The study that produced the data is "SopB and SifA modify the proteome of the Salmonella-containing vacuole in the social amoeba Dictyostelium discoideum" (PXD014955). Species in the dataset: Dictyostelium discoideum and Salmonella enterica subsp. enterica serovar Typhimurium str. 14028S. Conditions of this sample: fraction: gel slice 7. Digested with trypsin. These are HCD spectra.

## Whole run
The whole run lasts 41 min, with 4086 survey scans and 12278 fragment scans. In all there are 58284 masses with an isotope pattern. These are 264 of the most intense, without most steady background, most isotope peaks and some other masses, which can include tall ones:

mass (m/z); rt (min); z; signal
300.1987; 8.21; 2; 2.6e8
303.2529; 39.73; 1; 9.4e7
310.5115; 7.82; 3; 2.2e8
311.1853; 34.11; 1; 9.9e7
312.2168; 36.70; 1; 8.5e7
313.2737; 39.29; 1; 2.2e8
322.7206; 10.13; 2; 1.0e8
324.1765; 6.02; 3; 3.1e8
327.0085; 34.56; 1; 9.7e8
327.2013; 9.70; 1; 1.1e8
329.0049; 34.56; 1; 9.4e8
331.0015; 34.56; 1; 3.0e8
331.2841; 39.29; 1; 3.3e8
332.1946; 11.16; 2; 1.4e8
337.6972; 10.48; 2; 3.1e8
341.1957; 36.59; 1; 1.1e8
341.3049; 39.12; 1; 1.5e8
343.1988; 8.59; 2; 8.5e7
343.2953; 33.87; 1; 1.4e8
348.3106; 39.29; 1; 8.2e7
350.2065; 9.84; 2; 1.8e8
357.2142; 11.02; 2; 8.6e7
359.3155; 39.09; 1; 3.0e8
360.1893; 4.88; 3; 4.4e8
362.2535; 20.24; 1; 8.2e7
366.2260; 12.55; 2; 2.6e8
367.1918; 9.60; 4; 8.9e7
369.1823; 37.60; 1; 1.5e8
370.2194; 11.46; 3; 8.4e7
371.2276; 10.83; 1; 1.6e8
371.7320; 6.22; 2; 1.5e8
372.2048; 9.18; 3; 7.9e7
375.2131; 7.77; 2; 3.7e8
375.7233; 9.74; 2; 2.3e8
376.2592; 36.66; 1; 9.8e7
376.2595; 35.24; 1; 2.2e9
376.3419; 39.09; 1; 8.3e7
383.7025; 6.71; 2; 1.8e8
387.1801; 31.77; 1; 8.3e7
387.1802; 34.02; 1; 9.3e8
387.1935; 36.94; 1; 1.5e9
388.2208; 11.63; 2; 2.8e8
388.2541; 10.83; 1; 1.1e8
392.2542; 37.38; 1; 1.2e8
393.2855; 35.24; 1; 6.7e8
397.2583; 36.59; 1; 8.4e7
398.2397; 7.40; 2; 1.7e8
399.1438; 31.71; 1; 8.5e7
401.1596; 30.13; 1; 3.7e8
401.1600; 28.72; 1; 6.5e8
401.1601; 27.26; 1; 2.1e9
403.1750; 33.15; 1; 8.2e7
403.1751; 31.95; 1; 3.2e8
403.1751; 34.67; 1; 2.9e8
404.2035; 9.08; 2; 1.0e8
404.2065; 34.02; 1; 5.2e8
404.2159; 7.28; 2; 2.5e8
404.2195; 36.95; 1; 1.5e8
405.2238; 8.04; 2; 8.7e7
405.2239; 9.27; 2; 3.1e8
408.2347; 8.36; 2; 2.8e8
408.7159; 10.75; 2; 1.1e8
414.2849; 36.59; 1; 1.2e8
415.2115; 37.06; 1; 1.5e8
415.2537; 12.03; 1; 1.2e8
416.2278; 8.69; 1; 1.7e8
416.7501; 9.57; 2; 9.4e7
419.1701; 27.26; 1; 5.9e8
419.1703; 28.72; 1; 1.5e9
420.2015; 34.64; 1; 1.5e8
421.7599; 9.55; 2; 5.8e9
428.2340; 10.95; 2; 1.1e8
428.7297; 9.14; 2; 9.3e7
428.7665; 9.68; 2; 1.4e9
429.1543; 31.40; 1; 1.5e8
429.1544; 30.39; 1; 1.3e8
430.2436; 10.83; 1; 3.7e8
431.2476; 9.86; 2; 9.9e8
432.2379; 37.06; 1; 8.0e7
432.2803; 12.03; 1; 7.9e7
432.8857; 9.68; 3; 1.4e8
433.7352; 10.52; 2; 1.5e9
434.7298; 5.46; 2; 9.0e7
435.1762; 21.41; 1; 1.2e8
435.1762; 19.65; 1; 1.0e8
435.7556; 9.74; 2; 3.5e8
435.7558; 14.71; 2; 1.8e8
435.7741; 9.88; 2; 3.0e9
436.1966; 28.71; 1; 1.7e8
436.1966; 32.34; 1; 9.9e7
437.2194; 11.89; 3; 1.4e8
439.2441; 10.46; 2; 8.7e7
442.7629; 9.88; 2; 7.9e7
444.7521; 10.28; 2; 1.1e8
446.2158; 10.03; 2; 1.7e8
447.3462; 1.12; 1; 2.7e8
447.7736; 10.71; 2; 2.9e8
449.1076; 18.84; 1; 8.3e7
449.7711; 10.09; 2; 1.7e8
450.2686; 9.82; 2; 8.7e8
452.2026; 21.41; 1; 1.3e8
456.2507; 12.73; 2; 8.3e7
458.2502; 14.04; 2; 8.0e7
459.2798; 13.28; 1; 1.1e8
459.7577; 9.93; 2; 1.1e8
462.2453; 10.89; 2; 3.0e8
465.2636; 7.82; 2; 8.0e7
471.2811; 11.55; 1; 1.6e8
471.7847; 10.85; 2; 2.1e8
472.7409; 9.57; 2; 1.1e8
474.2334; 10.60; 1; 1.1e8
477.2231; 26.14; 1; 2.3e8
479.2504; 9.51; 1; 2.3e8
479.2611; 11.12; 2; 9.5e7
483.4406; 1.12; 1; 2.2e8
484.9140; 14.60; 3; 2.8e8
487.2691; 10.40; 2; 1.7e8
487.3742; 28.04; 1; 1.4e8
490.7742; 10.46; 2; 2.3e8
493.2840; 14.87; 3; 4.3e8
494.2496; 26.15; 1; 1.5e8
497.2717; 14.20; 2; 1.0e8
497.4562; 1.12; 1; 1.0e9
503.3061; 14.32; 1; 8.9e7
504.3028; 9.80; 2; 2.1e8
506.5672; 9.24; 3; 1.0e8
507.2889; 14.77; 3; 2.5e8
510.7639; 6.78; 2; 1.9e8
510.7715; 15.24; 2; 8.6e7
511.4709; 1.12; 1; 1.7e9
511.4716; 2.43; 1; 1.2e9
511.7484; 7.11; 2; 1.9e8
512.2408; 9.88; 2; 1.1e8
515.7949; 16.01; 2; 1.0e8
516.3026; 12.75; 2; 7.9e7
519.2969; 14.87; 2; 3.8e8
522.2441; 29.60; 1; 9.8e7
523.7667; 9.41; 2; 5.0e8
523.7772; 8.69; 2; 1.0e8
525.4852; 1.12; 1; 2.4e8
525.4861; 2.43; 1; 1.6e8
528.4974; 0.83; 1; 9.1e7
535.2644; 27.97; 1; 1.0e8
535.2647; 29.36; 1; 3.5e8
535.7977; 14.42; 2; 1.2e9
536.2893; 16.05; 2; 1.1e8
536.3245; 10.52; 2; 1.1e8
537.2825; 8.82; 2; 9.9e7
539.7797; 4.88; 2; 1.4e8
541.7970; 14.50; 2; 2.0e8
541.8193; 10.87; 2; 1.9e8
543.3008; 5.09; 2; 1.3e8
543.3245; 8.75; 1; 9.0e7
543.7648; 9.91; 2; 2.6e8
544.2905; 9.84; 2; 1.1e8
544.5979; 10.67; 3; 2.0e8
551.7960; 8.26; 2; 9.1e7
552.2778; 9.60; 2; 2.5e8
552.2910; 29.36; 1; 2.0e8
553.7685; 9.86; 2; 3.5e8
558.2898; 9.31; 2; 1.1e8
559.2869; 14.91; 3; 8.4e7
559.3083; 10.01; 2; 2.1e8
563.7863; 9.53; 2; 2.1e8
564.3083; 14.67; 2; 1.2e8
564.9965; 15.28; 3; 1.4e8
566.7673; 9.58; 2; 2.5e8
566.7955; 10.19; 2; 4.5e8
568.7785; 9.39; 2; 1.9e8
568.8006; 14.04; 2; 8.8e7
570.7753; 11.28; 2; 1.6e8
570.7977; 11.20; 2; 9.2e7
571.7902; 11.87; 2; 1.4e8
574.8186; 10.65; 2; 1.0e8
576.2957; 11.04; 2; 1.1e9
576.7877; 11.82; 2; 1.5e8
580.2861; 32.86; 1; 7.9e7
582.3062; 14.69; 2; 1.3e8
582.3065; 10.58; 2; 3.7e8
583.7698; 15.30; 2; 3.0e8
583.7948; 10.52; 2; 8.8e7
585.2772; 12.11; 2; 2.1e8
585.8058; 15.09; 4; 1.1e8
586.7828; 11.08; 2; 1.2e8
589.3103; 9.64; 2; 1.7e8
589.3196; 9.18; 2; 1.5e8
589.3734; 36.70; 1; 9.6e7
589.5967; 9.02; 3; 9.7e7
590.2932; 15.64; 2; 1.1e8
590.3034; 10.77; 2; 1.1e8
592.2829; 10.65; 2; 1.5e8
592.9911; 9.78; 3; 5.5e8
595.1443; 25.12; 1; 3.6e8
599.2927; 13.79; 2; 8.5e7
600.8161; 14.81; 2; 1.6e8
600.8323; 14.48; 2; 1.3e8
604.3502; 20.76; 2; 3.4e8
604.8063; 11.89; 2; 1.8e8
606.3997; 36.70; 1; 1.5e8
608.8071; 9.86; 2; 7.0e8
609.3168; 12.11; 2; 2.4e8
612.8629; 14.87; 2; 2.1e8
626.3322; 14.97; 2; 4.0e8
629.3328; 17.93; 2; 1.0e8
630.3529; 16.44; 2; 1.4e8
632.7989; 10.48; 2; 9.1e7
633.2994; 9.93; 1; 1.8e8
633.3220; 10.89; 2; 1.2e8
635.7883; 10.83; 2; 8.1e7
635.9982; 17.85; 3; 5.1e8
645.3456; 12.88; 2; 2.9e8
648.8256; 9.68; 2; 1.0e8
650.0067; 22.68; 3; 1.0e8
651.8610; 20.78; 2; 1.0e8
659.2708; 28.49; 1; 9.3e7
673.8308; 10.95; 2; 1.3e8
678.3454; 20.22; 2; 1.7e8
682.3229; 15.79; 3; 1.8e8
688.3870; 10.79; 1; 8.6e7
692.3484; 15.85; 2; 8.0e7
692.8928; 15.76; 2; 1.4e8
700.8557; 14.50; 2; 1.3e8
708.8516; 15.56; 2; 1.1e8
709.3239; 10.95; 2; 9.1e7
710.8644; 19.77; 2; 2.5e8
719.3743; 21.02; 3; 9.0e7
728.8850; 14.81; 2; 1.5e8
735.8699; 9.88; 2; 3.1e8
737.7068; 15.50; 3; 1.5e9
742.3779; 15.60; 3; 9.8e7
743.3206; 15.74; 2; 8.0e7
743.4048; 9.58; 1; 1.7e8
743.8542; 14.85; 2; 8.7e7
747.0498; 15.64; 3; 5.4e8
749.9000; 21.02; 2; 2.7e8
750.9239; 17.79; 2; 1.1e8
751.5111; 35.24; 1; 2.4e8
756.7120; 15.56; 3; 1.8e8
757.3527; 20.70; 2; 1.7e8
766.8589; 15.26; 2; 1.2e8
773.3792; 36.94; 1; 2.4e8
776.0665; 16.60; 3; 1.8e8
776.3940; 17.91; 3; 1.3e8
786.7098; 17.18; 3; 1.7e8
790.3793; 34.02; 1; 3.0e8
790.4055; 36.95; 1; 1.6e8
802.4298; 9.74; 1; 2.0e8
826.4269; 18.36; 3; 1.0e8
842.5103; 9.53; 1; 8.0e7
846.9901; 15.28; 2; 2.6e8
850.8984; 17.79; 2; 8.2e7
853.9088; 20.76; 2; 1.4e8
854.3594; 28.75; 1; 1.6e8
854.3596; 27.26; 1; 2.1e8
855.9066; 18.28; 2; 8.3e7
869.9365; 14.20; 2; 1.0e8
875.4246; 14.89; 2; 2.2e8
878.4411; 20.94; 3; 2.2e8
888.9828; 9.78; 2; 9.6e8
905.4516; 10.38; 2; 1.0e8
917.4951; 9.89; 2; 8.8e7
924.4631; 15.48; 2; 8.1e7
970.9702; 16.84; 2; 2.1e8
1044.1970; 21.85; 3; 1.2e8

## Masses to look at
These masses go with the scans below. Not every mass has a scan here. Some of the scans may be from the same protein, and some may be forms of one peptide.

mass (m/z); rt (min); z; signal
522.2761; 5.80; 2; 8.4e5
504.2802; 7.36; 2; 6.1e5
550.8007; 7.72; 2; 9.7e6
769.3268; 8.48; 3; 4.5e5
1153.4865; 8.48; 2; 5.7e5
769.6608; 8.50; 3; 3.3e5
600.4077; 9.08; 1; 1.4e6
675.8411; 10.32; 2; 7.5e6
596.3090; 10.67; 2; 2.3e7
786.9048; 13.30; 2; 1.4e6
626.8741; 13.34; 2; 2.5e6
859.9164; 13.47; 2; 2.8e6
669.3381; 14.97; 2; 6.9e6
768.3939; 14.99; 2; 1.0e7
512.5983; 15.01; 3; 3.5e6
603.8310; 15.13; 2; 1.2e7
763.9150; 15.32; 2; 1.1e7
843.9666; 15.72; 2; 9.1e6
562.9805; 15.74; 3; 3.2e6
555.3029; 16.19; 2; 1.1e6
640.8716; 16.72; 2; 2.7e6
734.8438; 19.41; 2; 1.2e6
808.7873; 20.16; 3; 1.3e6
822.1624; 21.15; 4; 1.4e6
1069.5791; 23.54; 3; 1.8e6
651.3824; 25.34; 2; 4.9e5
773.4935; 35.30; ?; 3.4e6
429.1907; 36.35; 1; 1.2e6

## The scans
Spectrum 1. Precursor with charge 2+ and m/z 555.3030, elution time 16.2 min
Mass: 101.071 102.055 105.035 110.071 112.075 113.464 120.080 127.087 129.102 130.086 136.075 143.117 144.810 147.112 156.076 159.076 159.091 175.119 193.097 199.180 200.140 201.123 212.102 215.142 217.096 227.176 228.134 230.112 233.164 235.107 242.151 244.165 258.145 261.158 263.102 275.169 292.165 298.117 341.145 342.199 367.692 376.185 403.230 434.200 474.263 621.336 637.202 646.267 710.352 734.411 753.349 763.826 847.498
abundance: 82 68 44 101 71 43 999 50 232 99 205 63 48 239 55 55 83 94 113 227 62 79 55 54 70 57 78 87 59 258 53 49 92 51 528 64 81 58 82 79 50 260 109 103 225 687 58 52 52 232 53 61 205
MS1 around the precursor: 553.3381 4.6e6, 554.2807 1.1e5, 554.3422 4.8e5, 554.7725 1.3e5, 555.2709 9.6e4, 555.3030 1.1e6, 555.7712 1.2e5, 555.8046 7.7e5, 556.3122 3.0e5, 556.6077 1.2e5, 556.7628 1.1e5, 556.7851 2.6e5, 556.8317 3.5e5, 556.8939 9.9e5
Potential peptides:
1. FDLIFAGAQK: near certain
Source protein: Probable phosphoserine aminotransferase (serC, Q55CQ6)
Peak identities: {"120.080": "imm(F)", "621.336": "y6", "263.102": "b2", "376.185": "b3", "235.107": "a2", "147.112": "y1", "734.411": "y7", "129.102": "y1-H2O", "199.180": "int. LI-CO", "474.263": "y5", "847.498": "y8", "403.230": "y4", "130.086": "y1-NH3", "258.145": "y2-NH3", "101.071": "imm(Q)", "342.199": "int. DLI", "275.169": "y2", "233.164": "int. IF-CO", "227.176": "int. LI", "261.158": "int. IF"}

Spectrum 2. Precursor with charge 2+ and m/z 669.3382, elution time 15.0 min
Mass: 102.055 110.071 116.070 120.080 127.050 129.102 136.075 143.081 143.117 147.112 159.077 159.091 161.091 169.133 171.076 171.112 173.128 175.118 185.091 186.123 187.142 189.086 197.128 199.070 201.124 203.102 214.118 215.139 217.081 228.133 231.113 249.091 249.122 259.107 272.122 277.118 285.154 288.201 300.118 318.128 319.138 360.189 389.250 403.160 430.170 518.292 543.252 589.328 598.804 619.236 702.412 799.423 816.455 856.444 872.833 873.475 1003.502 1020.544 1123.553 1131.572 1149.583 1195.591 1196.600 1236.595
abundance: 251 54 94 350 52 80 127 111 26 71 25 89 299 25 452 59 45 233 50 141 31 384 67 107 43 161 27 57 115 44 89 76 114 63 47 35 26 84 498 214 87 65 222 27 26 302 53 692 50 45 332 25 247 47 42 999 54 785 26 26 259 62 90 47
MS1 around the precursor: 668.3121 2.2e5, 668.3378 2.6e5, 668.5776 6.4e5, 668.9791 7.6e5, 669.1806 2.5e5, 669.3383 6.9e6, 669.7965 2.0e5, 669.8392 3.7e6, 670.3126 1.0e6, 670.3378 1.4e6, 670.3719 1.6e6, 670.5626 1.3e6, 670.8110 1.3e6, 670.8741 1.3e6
Potential peptides:
1. TSEFGNLAETLR: near certain
Source protein: t-SNARE family protein (syn5, Q54ZH1)
Peak identities: {"873.475": "y8", "1020.544": "y9", "589.328": "y5", "300.118": "b3-H2O", "171.076": "b2-H2O", "189.086": "b2", "120.080": "imm(F)", "702.412": "y6", "518.292": "y4", "161.091": "a2", "1149.583": "y10", "102.055": "imm(E)", "816.455": "y7", "175.118": "y1", "389.250": "y3", "318.128": "b3", "217.081": "int. SE", "249.122": "int. EF-CO", "199.070": "int. SE-H2O", "319.138": "int. FGN", "288.201": "y2", "197.128": "int. TL-H2O", "259.107": "int. EF-H2O", "215.139": "int. TL", "856.444": "y8-NH3", "619.236": "b6-NH3", "228.133": "int. NL", "277.118": "int. EF", "187.142": "int. TL-CO", "285.154": "int. GNL", "1131.572": "y10-H2O", "799.423": "y7-NH3"}

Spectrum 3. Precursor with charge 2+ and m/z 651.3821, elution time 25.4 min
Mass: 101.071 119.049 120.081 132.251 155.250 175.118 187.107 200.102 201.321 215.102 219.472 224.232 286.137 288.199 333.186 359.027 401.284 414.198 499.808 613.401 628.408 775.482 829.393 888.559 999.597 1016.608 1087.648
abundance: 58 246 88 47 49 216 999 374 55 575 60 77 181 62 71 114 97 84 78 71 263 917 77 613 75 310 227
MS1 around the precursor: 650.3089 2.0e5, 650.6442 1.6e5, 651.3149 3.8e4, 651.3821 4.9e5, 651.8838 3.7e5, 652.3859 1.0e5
Potential peptides:
1. DVAQIFNILLR: near certain
Source protein: Mo25-like family protein (DDB_G0284307, C7G028)
Peak identities: {"187.107": "a2", "775.482": "y6", "888.559": "y7", "215.102": "b2", "200.102": "int. AQ", "1016.608": "y8", "628.408": "y5", "1087.648": "y9", "175.118": "y1", "286.137": "b3", "401.284": "y3", "120.081": "imm(F)", "414.198": "b4", "999.597": "y8-NH3", "288.199": "y2", "101.071": "imm(Q)"}

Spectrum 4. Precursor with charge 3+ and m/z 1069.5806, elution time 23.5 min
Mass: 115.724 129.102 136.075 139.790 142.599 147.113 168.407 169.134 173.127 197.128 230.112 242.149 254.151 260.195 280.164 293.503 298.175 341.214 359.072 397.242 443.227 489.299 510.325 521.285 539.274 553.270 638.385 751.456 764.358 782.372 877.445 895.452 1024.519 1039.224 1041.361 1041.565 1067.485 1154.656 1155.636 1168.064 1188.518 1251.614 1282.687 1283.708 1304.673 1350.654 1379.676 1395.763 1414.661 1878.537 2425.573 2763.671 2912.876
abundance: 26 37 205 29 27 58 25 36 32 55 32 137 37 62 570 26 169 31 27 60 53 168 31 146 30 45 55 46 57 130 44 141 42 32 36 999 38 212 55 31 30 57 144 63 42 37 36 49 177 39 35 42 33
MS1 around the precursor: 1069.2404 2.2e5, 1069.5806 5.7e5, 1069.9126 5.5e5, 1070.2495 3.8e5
Potential peptides:
1. VGM[Oxidation]LTTYIGDIAYPVTVIQLPNNQVTQIK as its M+1 isotope: very likely
Source protein: Large ribosomal subunit protein uL3m (mrpl3, Q54I61)
Peak identities: {"1041.565": "y9", "280.164": "int. PVT-H2O", "1154.656": "y10", "136.075": "imm(Y)", "1414.661": "b13", "298.175": "int. PVT", "489.299": "y4", "521.285": "y9^2+", "1282.687": "y11", "895.452": "b8", "242.149": "int. IQ", "782.372": "b7", "260.195": "y2", "397.242": "int. PVTV", "147.113": "y1", "764.358": "b7-H2O", "1251.614": "b12", "638.385": "int. PVTVIQ", "197.128": "int. PV", "1395.763": "y12", "553.270": "int. PNNQV", "877.445": "b8-H2O", "1024.519": "y9-NH3", "1067.485": "b10", "129.102": "a2", "169.134": "int. PV-CO", "230.112": "int. TQ", "510.325": "int. PVTVI", "341.214": "int. VIQ"}

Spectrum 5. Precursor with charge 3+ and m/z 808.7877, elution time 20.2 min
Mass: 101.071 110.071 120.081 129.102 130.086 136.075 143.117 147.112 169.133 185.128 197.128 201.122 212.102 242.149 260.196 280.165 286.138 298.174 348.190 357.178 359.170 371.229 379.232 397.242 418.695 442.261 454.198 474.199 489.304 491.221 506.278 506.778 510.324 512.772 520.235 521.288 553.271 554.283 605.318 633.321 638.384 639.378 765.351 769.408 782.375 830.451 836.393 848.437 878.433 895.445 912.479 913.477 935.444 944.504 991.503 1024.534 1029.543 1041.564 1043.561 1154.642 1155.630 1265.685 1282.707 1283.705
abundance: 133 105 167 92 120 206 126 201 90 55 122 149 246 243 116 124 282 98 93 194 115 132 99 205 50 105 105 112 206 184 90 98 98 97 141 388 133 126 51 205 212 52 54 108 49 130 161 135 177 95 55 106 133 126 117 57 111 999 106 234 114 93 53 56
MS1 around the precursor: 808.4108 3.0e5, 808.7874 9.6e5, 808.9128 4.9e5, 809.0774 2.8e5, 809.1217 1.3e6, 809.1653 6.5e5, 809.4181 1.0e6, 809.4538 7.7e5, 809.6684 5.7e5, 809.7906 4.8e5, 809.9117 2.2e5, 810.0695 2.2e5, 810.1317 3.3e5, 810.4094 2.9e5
Potential peptides:
1. IGDIAYPVTVIQLPNNQVTQIK: very likely
Source protein: Large ribosomal subunit protein uL3m (mrpl3, Q54I61)
Peak identities: {"1041.564": "y9", "521.288": "y9^2+", "286.138": "b3", "212.102": "int. PN", "242.149": "int. IQ", "1154.642": "y10", "638.384": "int. PVTVIQ", "136.075": "imm(Y)", "489.304": "y4", "633.321": "b6", "397.242": "int. PVTV", "147.112": "y1", "357.178": "int. GDIA", "201.122": "int. VT", "101.071": "imm(Q)", "553.271": "int. PNNQV", "371.229": "y3-NH3", "143.117": "a2", "944.504": "y8", "280.165": "int. PVT-H2O", "197.128": "int. PV", "130.086": "y1-NH3", "260.196": "y2", "1029.543": "b10", "442.261": "int. TVIQ", "510.324": "int. PVTVI", "298.174": "int. PVT", "512.772": "y9-NH3^2+", "1265.685": "y11-NH3", "348.190": "int. IAY", "129.102": "y1-H2O", "169.133": "int. PV-CO", "1024.534": "y9-NH3", "1283.705": "y11 isotope", "912.479": "b9-H2O", "185.128": "int. IA", "1282.707": "y11"}

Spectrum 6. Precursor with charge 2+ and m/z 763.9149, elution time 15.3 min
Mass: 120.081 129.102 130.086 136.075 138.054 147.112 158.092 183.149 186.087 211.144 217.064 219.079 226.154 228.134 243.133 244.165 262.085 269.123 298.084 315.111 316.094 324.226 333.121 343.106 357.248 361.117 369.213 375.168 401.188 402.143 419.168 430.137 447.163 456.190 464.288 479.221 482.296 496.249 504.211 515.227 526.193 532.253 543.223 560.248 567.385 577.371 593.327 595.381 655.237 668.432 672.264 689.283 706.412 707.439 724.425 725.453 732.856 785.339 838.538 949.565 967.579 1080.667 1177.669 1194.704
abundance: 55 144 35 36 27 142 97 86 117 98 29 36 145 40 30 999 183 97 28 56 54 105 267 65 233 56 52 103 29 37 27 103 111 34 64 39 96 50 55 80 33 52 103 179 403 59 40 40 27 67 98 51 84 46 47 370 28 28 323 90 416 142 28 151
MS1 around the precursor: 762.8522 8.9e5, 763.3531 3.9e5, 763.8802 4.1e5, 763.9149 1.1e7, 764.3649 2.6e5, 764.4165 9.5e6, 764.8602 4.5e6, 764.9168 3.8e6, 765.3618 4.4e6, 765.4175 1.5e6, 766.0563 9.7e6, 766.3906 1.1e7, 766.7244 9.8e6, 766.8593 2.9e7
Potential peptides:
1. NAM[Oxidation]NLELGTPILPK: near certain
Source protein: Large ribosomal subunit protein uL3m (mrpl3, Q54I61)
Peak identities: {"244.165": "y2", "967.579": "y9", "567.385": "y5", "725.453": "y7", "838.538": "y8", "333.121": "b3", "357.248": "y3", "262.085": "int. M[Oxidation]N", "560.248": "b5", "1194.704": "y11", "226.154": "y2-H2O", "129.102": "y1-H2O", "147.112": "y1", "1080.667": "y10", "186.087": "b2", "447.163": "b4", "324.226": "int. PIL", "543.223": "b5-NH3", "430.137": "b4-NH3", "375.168": "int. M[Oxidation]NL", "672.264": "b6-NH3", "211.144": "int. PI", "269.123": "b3-CH4SO", "158.092": "a2", "949.565": "y9-H2O", "183.149": "int. PI-CO", "668.432": "y6", "315.111": "b3-H2O", "504.211": "int. M[Oxidation]NLE", "316.094": "b3-NH3", "369.213": "int. LGTP", "532.253": "a5", "496.249": "b5-CH4SO", "707.439": "y7-H2O", "228.134": "int. NL", "219.079": "int. AM[Oxidation]", "130.086": "y1-NH3", "243.133": "int. LE", "1177.669": "y11-NH3", "419.168": "a4"}

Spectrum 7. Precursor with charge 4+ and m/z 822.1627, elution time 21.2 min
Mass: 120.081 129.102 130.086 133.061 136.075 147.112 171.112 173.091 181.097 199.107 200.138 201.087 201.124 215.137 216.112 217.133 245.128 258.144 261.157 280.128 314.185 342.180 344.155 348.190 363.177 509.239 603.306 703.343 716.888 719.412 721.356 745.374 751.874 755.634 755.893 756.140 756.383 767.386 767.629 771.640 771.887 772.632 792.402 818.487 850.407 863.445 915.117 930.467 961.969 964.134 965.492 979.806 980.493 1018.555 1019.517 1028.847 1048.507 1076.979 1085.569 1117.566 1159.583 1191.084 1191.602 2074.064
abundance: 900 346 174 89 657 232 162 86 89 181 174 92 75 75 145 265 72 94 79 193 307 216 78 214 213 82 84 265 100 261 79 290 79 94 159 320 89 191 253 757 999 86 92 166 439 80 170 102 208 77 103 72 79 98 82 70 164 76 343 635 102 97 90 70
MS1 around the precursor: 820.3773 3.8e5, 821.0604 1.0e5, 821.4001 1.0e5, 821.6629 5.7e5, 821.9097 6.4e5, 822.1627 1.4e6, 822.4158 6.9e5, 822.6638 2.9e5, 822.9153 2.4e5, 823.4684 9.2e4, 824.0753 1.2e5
Potential peptides:
1. EAPPFPTYFPTLDDM[Oxidation]IKDEELVFRPATK as its M+2 isotope: very likely
Source protein: Large ribosomal subunit protein uL3m (mrpl3, Q54I61)
Peak identities: {"120.081": "imm(F)", "136.075": "imm(Y)", "1117.566": "y19^2+", "129.102": "y1-H2O", "1085.569": "y19-CH4SO^2+", "745.374": "y19^3+", "703.343": "int. PPFPTY", "719.412": "y6", "147.112": "y1", "342.180": "int. PPF", "961.969": "y16^2+", "280.128": "b3-H2O", "130.086": "y1-NH3", "818.487": "y7", "716.888": "y12^2+", "1191.084": "y20^2+", "201.087": "b2", "173.091": "a2", "603.306": "y15^3+"}

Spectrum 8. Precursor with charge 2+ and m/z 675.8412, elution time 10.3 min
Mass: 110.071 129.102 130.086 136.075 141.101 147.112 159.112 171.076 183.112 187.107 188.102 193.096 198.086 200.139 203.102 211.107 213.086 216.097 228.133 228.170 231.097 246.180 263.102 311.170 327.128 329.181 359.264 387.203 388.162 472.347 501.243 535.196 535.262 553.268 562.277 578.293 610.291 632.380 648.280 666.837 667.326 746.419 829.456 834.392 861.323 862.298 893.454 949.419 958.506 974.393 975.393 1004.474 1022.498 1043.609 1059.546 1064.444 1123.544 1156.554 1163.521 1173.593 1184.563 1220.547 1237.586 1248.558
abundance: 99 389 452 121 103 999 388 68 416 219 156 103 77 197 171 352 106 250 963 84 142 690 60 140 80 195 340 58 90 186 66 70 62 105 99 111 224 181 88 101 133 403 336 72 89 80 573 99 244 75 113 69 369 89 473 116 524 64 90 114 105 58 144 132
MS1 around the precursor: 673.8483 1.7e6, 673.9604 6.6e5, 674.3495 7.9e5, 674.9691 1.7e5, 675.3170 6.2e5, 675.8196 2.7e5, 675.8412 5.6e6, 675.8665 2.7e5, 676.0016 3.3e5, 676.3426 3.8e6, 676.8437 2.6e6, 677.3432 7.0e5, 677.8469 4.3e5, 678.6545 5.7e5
Potential peptides:
1. INTEM[Oxidation]NC[Carbamidomethyl]LLVK: near certain
Source protein: Large ribosomal subunit protein uL3m (mrpl3, Q54I61)
Peak identities: {"147.112": "y1", "228.133": "b2", "246.180": "y2", "893.454": "y7", "1123.544": "y9", "1059.546": "y9-CH4SO", "130.086": "y1-NH3", "746.419": "y6", "129.102": "y1-H2O", "1022.498": "y8", "211.107": "b2-NH3", "359.264": "y3", "829.456": "y7-CH4SO", "216.097": "int. NT", "610.291": "y10-H2O^2+", "200.139": "a2", "329.181": "b3", "472.347": "y4", "632.380": "y5", "203.102": "int. TE-CO", "188.102": "int. NT-CO", "1237.586": "y10", "231.097": "int. TE", "311.170": "b3-H2O", "667.326": "parent-NH3^2+", "1173.593": "y10-CH4SO", "975.393": "b8-NH3", "213.086": "int. TE-H2O", "553.268": "y9-H2O^2+", "666.837": "parent-H2O^2+", "562.277": "y9^2+", "388.162": "int. NC[Carbamidomethyl]L", "861.323": "b7-H2O", "228.170": "y2-H2O", "862.298": "b7-NH3", "198.086": "int. NT-H2O", "535.196": "int. M[Oxidation]NC[Carbamidomethyl]L", "501.243": "int. NC[Carbamidomethyl]LL", "387.203": "int. C[Carbamidomethyl]LL"}

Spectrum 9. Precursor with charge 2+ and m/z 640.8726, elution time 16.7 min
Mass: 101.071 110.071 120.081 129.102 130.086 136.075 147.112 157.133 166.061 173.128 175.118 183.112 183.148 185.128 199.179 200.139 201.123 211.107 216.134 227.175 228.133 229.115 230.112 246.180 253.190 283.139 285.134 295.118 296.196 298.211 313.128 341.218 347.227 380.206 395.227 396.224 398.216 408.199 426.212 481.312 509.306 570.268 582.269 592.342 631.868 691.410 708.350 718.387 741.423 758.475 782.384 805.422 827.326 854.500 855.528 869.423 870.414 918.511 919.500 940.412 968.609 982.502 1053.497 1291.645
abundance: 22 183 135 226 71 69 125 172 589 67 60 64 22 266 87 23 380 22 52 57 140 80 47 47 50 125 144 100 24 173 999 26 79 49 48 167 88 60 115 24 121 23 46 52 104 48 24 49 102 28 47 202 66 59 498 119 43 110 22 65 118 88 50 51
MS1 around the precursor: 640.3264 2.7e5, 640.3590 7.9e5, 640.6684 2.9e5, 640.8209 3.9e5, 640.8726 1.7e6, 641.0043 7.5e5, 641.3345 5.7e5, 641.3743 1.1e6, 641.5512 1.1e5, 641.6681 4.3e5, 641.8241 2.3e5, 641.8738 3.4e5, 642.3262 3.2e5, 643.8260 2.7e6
Potential peptides:
1. [Formyl]-HFLPGQLITVK: very likely
Source protein: Large ribosomal subunit protein uL3m (mrpl3, Q54I61)
Peak identities: {"313.128": "b2", "166.061": "b1", "855.528": "y8", "201.123": "int. TV", "129.102": "y1-H2O", "110.071": "imm(H)", "396.224": "int. LPGQ", "285.134": "a2", "120.081": "imm(F)", "147.112": "y1", "283.139": "int. PGQ", "509.306": "int. PGQLI", "968.609": "y9", "426.212": "b3", "631.868": "parent-H2O^2+", "295.118": "b2-H2O", "398.216": "a3", "199.179": "int. LI-CO", "347.227": "y3", "130.086": "y1-NH3", "173.128": "int. TV-CO", "183.112": "int. TV-H2O", "408.199": "b3-H2O", "227.175": "int. LI", "246.180": "y2", "758.475": "y7", "708.350": "b6", "101.071": "imm(Q)"}

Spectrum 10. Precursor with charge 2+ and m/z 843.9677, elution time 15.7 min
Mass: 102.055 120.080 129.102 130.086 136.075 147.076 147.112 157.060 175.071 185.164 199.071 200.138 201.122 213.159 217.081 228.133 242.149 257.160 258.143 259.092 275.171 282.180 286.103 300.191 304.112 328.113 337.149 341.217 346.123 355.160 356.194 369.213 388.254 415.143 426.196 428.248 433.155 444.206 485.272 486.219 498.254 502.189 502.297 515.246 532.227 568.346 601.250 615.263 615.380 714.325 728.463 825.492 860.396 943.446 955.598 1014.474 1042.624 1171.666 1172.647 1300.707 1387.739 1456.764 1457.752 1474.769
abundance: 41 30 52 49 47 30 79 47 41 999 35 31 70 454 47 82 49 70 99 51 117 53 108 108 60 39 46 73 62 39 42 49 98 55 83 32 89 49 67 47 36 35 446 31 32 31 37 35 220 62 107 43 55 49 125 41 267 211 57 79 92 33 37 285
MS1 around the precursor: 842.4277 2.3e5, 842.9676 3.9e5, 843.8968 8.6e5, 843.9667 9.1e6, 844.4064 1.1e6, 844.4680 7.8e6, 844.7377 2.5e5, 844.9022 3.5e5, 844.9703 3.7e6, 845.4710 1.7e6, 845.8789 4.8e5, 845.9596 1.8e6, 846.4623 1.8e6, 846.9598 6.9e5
Potential peptides:
1. VISSEESINLINLQK: near certain
Source protein: Large ribosomal subunit protein uL3m (mrpl3, Q54I61)
Peak identities: {"185.164": "a2", "213.159": "b2", "502.297": "y4", "1474.769": "y13", "1042.624": "y9", "615.380": "y5", "1171.666": "y10", "955.598": "y8", "275.171": "y2", "286.103": "int. SSE-H2O", "300.191": "b3", "728.463": "y6", "258.143": "y2-NH3", "388.254": "y3", "1387.739": "y12", "433.155": "int. SSEE", "228.133": "int. IN", "147.112": "y1", "1300.707": "y11", "341.217": "int. INL", "201.122": "int. IS", "257.160": "y2-H2O", "485.272": "y4-NH3", "714.325": "b7-H2O", "346.123": "int. SEE", "304.112": "int. SSE", "282.180": "b3-H2O", "129.102": "y1-H2O", "259.092": "int. EE", "369.213": "b4-H2O", "242.149": "int. LQ", "130.086": "y1-NH3", "444.206": "int. ESIN", "157.060": "int. SS-H2O", "217.081": "int. SE", "356.194": "int. NLQ", "175.071": "int. SS", "102.055": "imm(E)", "328.113": "int. SEE-H2O", "1457.752": "y13-NH3", "498.254": "b5-H2O", "199.071": "int. SE-H2O", "1456.764": "y13-H2O", "428.248": "int. SINL", "200.138": "int. IN-CO", "147.076": "int. SS-CO"}

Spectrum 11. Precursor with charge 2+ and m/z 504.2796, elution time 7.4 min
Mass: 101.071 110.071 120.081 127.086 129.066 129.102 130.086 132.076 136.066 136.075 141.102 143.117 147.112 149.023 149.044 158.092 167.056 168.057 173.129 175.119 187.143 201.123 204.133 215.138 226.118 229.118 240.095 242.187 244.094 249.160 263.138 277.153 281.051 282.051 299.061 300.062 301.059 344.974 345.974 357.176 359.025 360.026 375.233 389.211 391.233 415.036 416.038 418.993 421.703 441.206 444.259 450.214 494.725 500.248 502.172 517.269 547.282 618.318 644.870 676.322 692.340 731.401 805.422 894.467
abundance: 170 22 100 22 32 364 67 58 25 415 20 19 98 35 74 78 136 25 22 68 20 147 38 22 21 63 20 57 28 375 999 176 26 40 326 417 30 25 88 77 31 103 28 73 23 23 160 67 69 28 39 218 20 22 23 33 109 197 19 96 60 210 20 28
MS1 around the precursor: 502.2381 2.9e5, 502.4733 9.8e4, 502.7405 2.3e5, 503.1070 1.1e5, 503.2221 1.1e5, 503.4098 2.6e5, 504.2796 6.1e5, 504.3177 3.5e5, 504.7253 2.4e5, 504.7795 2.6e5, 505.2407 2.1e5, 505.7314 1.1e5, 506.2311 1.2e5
Potential peptides:
1. LYITQGQGK: near certain
Source protein: AP-2 complex subunit mu (apm2, P54672)
Peak identities: {"136.075": "imm(Y)", "249.160": "a2", "129.102": "y1-H2O", "731.401": "y7", "618.318": "y6", "277.153": "b2", "101.071": "imm(Q)", "147.112": "y1", "389.211": "y4", "130.086": "y1-NH3", "204.133": "y2", "517.269": "y5", "894.467": "y8", "500.248": "y5-NH3"}

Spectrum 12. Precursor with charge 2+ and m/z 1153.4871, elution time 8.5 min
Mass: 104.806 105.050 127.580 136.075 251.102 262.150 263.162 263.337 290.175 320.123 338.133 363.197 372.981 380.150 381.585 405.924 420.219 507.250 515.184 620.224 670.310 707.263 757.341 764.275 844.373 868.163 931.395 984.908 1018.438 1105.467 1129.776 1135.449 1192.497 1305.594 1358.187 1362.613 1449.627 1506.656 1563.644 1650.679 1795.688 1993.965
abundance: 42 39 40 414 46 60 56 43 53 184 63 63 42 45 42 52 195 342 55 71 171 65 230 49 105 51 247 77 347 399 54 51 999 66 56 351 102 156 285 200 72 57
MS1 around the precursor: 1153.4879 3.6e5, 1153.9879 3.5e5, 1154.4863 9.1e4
Potential peptides:
1. SSYSSGSSGGSGISSSSSSYSGTSR: near certain
Source protein: Store-operated calcium entry-associated regulatory factor (saraf, Q54P59)
Peak identities: {"1192.497": "y12", "136.075": "imm(Y)", "1105.467": "y11", "1362.613": "y14", "1018.438": "y10", "507.250": "y5", "931.395": "y9", "757.341": "y7", "420.219": "y4", "320.123": "b3-H2O", "670.310": "y6", "1506.656": "y16", "844.373": "y8", "1449.627": "y15", "984.908": "y22^2+", "1305.594": "y13", "338.133": "b3", "363.197": "y3", "262.150": "y2", "251.102": "int. SY"}

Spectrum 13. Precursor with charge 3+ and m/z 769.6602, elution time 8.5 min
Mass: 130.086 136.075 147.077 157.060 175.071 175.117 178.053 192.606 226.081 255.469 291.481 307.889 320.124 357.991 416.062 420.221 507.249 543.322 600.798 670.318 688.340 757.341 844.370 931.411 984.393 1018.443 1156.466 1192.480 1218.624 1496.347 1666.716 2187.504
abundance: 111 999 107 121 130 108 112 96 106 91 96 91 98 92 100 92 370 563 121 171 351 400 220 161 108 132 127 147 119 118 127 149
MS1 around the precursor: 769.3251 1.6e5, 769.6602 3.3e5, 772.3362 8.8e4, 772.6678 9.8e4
Potential peptides:
1. SSYSSGSSGGSGISSSSSSYSGTSR as its M+1 isotope: very likely
Source protein: Store-operated calcium entry-associated regulatory factor (saraf, Q54P59)
Peak identities: {"136.075": "imm(Y)", "757.341": "y7", "507.249": "y5", "844.370": "y8", "670.318": "y6", "931.411": "y9", "1018.443": "y10", "175.071": "b2", "157.060": "b2-H2O", "175.117": "y1", "147.077": "a2", "320.124": "b3-H2O", "420.221": "y4"}

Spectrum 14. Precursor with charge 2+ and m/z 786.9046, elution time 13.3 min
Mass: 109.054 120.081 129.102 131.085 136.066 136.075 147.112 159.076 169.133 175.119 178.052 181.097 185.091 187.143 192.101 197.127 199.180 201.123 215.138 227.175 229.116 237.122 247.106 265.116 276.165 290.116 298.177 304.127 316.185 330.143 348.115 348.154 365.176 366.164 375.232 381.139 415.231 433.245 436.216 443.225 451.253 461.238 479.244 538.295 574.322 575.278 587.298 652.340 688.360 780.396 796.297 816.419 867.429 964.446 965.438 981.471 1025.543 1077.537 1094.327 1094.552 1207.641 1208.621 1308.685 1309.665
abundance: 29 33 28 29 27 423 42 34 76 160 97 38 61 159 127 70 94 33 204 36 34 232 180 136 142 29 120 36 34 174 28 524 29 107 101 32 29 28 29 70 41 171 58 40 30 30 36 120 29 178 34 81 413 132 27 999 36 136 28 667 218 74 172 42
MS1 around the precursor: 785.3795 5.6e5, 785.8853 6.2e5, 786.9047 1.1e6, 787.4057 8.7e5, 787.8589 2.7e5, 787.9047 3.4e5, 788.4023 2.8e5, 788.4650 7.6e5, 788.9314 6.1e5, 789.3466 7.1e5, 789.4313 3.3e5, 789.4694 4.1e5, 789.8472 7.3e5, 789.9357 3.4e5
Potential peptides:
1. YTTLLNSQNYVTR: near certain
Source protein: Mo25-like family protein (DDB_G0284307, C7G028)
Peak identities: {"981.471": "y8", "1094.552": "y9", "348.154": "b3-H2O", "136.075": "imm(Y)", "867.429": "y7", "237.122": "a2", "1207.641": "y10", "215.138": "int. TL", "247.106": "b2-H2O", "780.396": "y6", "1308.685": "y11", "461.238": "b4-H2O", "175.119": "y1", "187.143": "int. TL-CO", "276.165": "y2", "265.116": "b2", "1077.537": "y9-NH3", "964.446": "y8-NH3", "652.340": "y5", "298.177": "int. TTL-H2O", "366.164": "b3", "375.232": "y3", "199.180": "int. LL-CO", "197.127": "int. TL-H2O", "443.225": "int. LNSQ", "479.244": "b4", "451.253": "a4", "538.295": "y4", "227.175": "int. LL", "316.185": "int. TTL", "201.123": "int. VT", "574.322": "b5-H2O", "688.360": "b6-H2O"}

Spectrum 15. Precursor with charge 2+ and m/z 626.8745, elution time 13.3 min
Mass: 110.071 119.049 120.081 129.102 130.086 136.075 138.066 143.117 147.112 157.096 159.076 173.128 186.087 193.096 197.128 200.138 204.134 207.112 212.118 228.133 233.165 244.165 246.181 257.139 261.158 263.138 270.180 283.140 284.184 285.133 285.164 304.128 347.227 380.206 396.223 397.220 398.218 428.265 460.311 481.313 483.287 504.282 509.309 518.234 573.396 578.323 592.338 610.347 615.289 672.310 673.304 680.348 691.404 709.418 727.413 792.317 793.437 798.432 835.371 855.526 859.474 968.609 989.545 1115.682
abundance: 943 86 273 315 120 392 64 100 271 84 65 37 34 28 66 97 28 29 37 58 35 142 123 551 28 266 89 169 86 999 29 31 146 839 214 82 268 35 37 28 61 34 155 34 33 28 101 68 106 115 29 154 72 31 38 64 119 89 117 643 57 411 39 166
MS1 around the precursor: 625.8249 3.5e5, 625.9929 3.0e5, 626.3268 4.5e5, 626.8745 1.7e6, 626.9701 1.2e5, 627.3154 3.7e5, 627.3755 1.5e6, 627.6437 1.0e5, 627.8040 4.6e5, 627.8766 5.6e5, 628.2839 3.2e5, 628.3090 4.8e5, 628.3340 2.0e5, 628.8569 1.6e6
Against scan 9, this peptide measures about 28.00 Da lighter. The peaks in common include scan 9's y1, y2, y3, y8 and y9. Shifted by that mass: scan 9's b2 to 285.133, b3 to 398.218, b6 to 680.348.
Potential peptides:
1. HFLPGQLITVK: near certain
Source protein: Large ribosomal subunit protein uL3m (mrpl3, Q54I61)
Peak identities: {"285.133": "b2", "110.071": "imm(H)", "380.206": "b3-H2O", "855.526": "y8", "257.139": "a2", "968.609": "y9", "129.102": "y1-H2O", "120.081": "imm(F)", "147.112": "y1", "398.218": "b3", "396.223": "int. LPGQ", "283.140": "int. PGQ", "1115.682": "y10", "509.309": "int. PGQLI", "680.348": "b6", "347.227": "y3", "246.181": "y2", "130.086": "y1-NH3", "793.437": "b7", "397.220": "b7^2+", "989.545": "b9-H2O", "460.311": "y4", "233.165": "int. FL-CO", "428.265": "y8^2+", "186.087": "int. GQ", "504.282": "b9^2+", "573.396": "y5", "261.158": "int. FL"}

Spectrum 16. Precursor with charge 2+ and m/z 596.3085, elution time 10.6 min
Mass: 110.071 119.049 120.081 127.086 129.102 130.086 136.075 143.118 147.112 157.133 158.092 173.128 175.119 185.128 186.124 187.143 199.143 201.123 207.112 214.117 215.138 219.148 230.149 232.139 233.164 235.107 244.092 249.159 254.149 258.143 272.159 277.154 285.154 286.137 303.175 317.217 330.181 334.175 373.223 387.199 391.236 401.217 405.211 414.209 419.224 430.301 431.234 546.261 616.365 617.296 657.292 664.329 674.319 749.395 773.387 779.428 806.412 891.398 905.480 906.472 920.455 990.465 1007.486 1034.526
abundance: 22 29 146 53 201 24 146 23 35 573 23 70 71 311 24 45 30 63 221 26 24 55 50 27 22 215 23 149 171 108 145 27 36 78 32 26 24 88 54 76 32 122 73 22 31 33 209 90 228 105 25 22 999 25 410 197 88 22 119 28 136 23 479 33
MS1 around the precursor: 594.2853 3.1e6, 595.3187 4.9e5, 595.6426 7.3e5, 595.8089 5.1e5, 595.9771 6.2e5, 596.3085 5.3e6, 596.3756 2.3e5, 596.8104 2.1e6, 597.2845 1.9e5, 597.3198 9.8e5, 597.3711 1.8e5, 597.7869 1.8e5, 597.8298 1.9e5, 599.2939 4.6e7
Potential peptides:
1. AISFVGADQAGR: near certain
Source protein: Probable methylmalonate-semialdehyde/malonate-semialdehyde dehydrogenase [acylating], mitochondrial (mmsdh, Q54I10)
Peak identities: {"674.319": "y7", "157.133": "a2", "1007.486": "y10", "773.387": "y8", "185.128": "b2", "207.112": "int. SF-CO", "235.107": "int. SF", "431.234": "y4", "254.149": "b3-H2O", "120.081": "imm(F)", "272.159": "b3", "920.455": "y9", "401.217": "b4-H2O", "617.296": "y6", "546.261": "y5", "334.175": "int. SFV", "387.199": "y8^2+", "175.119": "y1", "173.128": "int. IS-CO", "201.123": "int. IS", "303.175": "y3", "419.224": "b4", "232.139": "y2", "657.292": "y7-NH3", "158.092": "y1-NH3", "244.092": "int. DQ", "990.465": "y10-NH3", "414.209": "y4-NH3"}

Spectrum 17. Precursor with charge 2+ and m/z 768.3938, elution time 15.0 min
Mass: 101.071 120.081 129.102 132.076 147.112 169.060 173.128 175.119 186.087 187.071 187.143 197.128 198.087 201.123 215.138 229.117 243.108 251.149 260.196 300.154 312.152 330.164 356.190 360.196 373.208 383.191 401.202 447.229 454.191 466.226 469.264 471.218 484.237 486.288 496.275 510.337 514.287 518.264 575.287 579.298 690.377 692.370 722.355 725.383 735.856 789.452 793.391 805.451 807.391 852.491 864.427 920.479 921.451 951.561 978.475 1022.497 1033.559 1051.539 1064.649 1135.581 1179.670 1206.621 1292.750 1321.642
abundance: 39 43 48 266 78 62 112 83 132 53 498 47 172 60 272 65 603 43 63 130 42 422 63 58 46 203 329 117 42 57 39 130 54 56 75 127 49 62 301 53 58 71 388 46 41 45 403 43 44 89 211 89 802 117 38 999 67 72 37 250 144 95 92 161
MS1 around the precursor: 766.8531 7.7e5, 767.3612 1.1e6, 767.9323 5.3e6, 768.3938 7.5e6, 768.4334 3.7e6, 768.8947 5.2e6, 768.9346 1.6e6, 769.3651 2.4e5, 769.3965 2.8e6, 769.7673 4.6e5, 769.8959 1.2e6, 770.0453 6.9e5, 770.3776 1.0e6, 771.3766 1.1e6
Potential peptides:
1. TLDALTGAAFGASGQR: near certain
Source protein: Probable methylmalonate-semialdehyde/malonate-semialdehyde dehydrogenase [acylating], mitochondrial (mmsdh, Q54I10)
Peak identities: {"1022.497": "y11", "921.451": "y10", "187.143": "a2", "330.164": "b3", "793.391": "y8", "722.355": "y7", "401.202": "b4", "575.287": "y6", "215.138": "b2", "1135.581": "y12", "864.427": "y9", "383.191": "b4-H2O", "1321.642": "y14", "186.087": "int. GQ", "300.154": "int. LDA", "447.229": "y4", "1206.621": "y13", "175.119": "y1", "496.275": "b5-H2O", "229.117": "int. LD", "518.264": "y5", "201.123": "int. LD-CO", "360.196": "y3", "486.288": "a5", "187.071": "int. DA", "514.287": "b5", "197.128": "b2-H2O", "725.383": "b8-H2O", "373.208": "a4", "120.081": "imm(F)", "312.152": "b3-H2O", "101.071": "imm(Q)"}

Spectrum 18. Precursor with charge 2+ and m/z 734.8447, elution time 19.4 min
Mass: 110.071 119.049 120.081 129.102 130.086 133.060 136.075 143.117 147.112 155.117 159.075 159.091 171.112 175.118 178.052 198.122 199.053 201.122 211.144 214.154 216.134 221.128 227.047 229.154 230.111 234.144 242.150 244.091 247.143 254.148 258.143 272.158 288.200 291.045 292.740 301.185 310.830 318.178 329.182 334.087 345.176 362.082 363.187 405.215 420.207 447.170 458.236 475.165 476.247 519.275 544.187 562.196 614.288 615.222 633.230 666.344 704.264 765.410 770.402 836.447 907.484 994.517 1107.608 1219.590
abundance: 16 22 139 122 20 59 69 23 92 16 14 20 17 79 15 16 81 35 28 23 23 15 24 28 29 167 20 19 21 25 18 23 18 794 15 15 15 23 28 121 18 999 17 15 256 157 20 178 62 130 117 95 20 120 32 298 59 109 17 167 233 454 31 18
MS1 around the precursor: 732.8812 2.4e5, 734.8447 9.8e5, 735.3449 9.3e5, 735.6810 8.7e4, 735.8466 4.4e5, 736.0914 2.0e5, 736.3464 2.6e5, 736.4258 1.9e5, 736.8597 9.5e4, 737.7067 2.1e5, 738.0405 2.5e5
Potential peptides:
1. C[Pyro-carbamidomethyl]M[Oxidation]ALSAAVFVGESK: very likely
Source protein: Probable methylmalonate-semialdehyde/malonate-semialdehyde dehydrogenase [acylating], mitochondrial (mmsdh, Q54I10)
Peak identities: {"362.082": "b3", "291.045": "b2", "994.517": "y10", "666.344": "y6", "420.207": "y4", "907.484": "y9", "475.165": "b4", "836.447": "y8", "234.144": "y2", "447.170": "a4", "120.081": "imm(F)", "519.275": "y5", "129.102": "y1-H2O", "334.087": "a3", "615.222": "b6-H2O", "544.187": "b5-H2O", "765.410": "y7", "562.196": "b5", "147.112": "y1", "201.122": "int. LS", "633.230": "b6", "1107.608": "y11", "230.111": "int. SAA", "329.182": "int. SAAV", "254.148": "int. ALS-H2O", "227.047": "b2-CH4SO", "143.117": "int. AV-CO", "318.178": "int. AVF", "272.158": "int. ALS", "216.134": "y2-H2O", "247.143": "int. VF", "242.150": "int. AAV", "130.086": "y1-NH3", "345.176": "y3-H2O", "171.112": "int. AV", "363.187": "y3", "159.075": "int. SA"}

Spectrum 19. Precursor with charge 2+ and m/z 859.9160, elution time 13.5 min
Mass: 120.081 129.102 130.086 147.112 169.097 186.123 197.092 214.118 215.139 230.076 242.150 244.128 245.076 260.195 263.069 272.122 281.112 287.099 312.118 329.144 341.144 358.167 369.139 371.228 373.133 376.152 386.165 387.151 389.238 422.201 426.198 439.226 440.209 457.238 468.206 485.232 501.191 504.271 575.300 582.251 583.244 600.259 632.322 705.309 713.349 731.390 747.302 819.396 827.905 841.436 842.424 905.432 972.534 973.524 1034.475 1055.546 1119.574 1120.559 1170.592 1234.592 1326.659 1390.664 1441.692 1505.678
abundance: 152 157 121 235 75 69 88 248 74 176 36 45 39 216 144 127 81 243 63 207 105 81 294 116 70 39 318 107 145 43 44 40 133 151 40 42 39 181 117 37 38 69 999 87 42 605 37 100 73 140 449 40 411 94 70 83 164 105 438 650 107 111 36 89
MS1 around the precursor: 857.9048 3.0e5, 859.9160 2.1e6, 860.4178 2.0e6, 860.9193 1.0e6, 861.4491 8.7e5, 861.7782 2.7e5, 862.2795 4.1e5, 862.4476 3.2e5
Potential peptides:
1. VNDGVDM[Oxidation]IQVGADEIK: near certain
Source protein: Large ribosomal subunit protein uL3m (mrpl3, Q54I61)
Peak identities: {"632.322": "y6", "1234.592": "y11", "731.390": "y7", "842.424": "y8-NH3", "1170.592": "y11-CH4SO", "972.534": "y9", "386.165": "b4", "369.139": "b4-NH3", "214.118": "b2", "287.099": "int. NDG", "147.112": "y1", "260.195": "y2", "329.144": "b3", "230.076": "int. ND", "1119.574": "y10", "129.102": "y1-H2O", "457.238": "a5", "389.238": "y3", "263.069": "int. DM[Oxidation]", "841.436": "y8-H2O", "272.122": "int. DGV", "130.086": "y1-NH3", "575.300": "y5", "371.228": "y3-H2O", "387.151": "int. DGVD", "197.092": "b2-NH3", "373.133": "int. GADE", "186.123": "a2", "600.259": "b6", "312.118": "b3-NH3", "485.232": "b5", "468.206": "b5-NH3", "245.076": "int. DE", "376.152": "int. DM[Oxidation]I", "747.302": "b7", "582.251": "b6-H2O", "242.150": "int. IQ"}

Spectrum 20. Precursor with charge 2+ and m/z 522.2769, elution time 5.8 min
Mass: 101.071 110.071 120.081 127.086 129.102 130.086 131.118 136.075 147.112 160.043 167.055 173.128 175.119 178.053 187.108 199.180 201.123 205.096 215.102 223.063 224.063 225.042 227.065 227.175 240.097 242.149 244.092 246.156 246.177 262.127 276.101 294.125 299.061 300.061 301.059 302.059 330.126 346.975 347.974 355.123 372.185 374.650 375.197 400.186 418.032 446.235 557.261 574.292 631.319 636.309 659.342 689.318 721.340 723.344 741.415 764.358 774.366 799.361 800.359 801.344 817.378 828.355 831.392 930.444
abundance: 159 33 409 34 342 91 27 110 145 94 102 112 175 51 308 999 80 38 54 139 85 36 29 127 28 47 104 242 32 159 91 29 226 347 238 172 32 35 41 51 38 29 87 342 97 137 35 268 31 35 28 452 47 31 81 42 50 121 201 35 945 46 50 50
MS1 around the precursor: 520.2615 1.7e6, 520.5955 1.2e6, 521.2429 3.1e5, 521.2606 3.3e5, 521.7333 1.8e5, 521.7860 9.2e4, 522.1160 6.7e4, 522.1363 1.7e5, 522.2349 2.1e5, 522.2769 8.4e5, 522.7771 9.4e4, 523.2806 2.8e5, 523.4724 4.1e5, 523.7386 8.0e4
Potential peptides:
1. LIQDQAQ[Deamidated]AR: near certain
Source protein: Large ribosomal subunit protein eL19 (rpl19, P14329)
Peak identities: {"199.180": "a2", "817.378": "y7", "689.318": "y6", "400.186": "y7-H2O^2+", "574.292": "y5", "246.156": "y2", "800.359": "y7-NH3", "175.119": "y1", "101.071": "imm(Q)", "446.235": "y4", "227.175": "b2", "799.361": "y7-H2O", "244.092": "int. QD", "375.197": "y3", "242.149": "int. IQ", "557.261": "y5-NH3"}

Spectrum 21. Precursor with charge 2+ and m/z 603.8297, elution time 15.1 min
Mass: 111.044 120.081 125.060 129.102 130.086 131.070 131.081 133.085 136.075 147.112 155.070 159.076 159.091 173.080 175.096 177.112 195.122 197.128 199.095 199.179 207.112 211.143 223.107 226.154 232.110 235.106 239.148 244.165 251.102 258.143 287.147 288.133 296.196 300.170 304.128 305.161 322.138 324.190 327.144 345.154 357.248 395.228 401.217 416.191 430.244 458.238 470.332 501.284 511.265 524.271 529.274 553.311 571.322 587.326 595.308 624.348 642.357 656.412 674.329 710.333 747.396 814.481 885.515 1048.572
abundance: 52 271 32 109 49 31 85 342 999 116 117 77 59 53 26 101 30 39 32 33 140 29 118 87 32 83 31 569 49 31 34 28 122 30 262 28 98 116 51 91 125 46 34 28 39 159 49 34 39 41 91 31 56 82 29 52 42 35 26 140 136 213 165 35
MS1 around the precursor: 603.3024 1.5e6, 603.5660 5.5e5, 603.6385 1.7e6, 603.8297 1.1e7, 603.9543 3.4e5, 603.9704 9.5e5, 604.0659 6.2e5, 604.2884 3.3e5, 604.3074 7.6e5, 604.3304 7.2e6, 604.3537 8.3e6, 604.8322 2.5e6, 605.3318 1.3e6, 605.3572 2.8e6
Potential peptides:
1. ASYAGTWIIPK: near certain
Source protein: Large ribosomal subunit protein uL3m (mrpl3, Q54I61)
Peak identities: {"136.075": "imm(Y)", "244.165": "y2", "304.128": "b3-H2O", "814.481": "y7", "885.515": "y8", "458.238": "int. GTWI", "207.112": "int. YA-CO", "357.248": "y3", "223.107": "int. SY-CO", "147.112": "y1", "129.102": "y1-H2O", "322.138": "b3", "345.154": "int. GTW", "226.154": "y2-H2O", "131.081": "a2", "235.106": "int. YA", "159.076": "b2", "159.091": "imm(W)", "327.144": "int. GTW-H2O", "130.086": "y1-NH3", "470.332": "y4", "251.102": "int. SY", "656.412": "y5", "1048.572": "y9", "401.217": "int. TWI", "300.170": "int. WI", "211.143": "int. IP", "595.308": "parent-NH3^2+", "288.133": "int. TW", "416.191": "int. AGTW"}

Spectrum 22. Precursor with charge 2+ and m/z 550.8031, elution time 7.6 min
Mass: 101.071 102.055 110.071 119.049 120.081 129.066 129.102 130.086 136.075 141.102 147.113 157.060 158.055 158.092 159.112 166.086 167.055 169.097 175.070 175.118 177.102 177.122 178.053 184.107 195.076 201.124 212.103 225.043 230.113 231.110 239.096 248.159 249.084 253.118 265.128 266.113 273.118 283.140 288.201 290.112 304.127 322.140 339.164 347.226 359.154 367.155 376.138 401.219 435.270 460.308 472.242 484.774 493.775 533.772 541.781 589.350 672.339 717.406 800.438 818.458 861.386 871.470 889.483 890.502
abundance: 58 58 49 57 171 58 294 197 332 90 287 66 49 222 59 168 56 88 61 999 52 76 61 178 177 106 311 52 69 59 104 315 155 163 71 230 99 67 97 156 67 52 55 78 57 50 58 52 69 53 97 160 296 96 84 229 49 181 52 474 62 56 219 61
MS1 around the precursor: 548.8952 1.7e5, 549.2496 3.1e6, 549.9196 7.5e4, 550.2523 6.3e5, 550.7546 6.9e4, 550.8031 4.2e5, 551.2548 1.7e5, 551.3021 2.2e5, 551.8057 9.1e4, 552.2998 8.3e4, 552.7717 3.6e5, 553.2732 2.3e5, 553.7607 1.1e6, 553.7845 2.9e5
Potential peptides:
1. NPATQELVTK: near certain
Source protein: Probable methylmalonate-semialdehyde/malonate-semialdehyde dehydrogenase [acylating], mitochondrial (mmsdh, Q54I10)
Peak identities: {"818.458": "y7", "248.159": "y2", "212.103": "b2", "493.775": "y9^2+", "129.102": "y1-H2O", "147.113": "y1", "266.113": "b3-NH3", "589.350": "y5", "889.483": "y8", "130.086": "y1-NH3", "717.406": "y6", "184.107": "a2", "195.076": "b2-NH3", "484.774": "y9-H2O^2+", "201.124": "int. VT", "141.102": "int. PA-CO", "169.097": "int. PA", "347.226": "y3", "265.128": "b3-H2O", "230.113": "int. TQ", "283.140": "b3", "101.071": "imm(Q)", "102.055": "imm(E)", "359.154": "int. TQE", "871.470": "y8-H2O", "460.308": "y4", "800.438": "y7-H2O", "401.219": "y7-NH3^2+", "367.155": "b4-NH3"}

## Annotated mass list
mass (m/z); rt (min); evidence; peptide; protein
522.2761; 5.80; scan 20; LIQDQAQ[Deamidated]AR; rpl19
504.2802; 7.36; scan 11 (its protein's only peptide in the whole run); LYITQGQGK; apm2 (rests on one peptide)
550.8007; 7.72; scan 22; NPATQELVTK; mmsdh
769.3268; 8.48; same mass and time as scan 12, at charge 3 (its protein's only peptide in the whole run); SSYSSGSSGGSGISSSSSSYSGTSR; saraf (rests on one peptide)
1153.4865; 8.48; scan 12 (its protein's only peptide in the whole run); SSYSSGSSGGSGISSSSSSYSGTSR; saraf (rests on one peptide)
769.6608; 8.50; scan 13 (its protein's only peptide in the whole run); SSYSSGSSGGSGISSSSSSYSGTSR as its M+1 isotope; saraf (rests on one peptide)
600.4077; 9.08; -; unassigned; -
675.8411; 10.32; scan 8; INTEM[Oxidation]NC[Carbamidomethyl]LLVK; mrpl3
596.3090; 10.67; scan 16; AISFVGADQAGR; mmsdh
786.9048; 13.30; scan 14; YTTLLNSQNYVTR; Mo25-like family protein (C7G028)
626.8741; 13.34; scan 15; HFLPGQLITVK; mrpl3
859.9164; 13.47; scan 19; VNDGVDM[Oxidation]IQVGADEIK; mrpl3
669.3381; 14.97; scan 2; TSEFGNLAETLR; syn5
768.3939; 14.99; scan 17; TLDALTGAAFGASGQR; mmsdh
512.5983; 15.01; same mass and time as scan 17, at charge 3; TLDALTGAAFGASGQR; mmsdh
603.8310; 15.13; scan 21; ASYAGTWIIPK; mrpl3
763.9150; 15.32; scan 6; NAM[Oxidation]NLELGTPILPK; mrpl3
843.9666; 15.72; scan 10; VISSEESINLINLQK; mrpl3
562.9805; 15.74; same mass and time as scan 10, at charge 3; VISSEESINLINLQK; mrpl3
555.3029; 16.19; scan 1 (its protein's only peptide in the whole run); FDLIFAGAQK; serC (rests on one peptide)
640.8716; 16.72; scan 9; [Formyl]-HFLPGQLITVK; mrpl3
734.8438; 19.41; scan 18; C[Pyro-carbamidomethyl]M[Oxidation]ALSAAVFVGESK; mmsdh
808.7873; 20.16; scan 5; IGDIAYPVTVIQLPNNQVTQIK; mrpl3
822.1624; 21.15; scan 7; EAPPFPTYFPTLDDM[Oxidation]IKDEELVFRPATK as its M+2 isotope; mrpl3
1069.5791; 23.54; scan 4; VGM[Oxidation]LTTYIGDIAYPVTVIQLPNNQVTQIK as its M+1 isotope; mrpl3
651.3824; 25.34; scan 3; DVAQIFNILLR; Mo25-like family protein (C7G028)
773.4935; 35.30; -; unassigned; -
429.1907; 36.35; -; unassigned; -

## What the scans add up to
- Scans 3 and 14: 2 peptides of Mo25-like family protein (DDB_G0284307, C7G028). These scans cover residues 97-107 and 214-226 of its 363 residues.
- Scans 4, 5, 6, 7, 8, 9, 10, 15, 19 and 21: 9 peptides of Large ribosomal subunit protein uL3m (mrpl3, Q54I61). These scans cover residues 30-40, 74-102, 105-120, 151-175, 245-255, 278-305 and 320-334 of its 351 residues.
- Scans 16, 17, 18 and 22: 4 peptides of Probable methylmalonate-semialdehyde/malonate-semialdehyde dehydrogenase [acylating], mitochondrial (mmsdh, Q54I10). These scans cover residues 51-60, 246-257 and 291-320 of its 528 residues.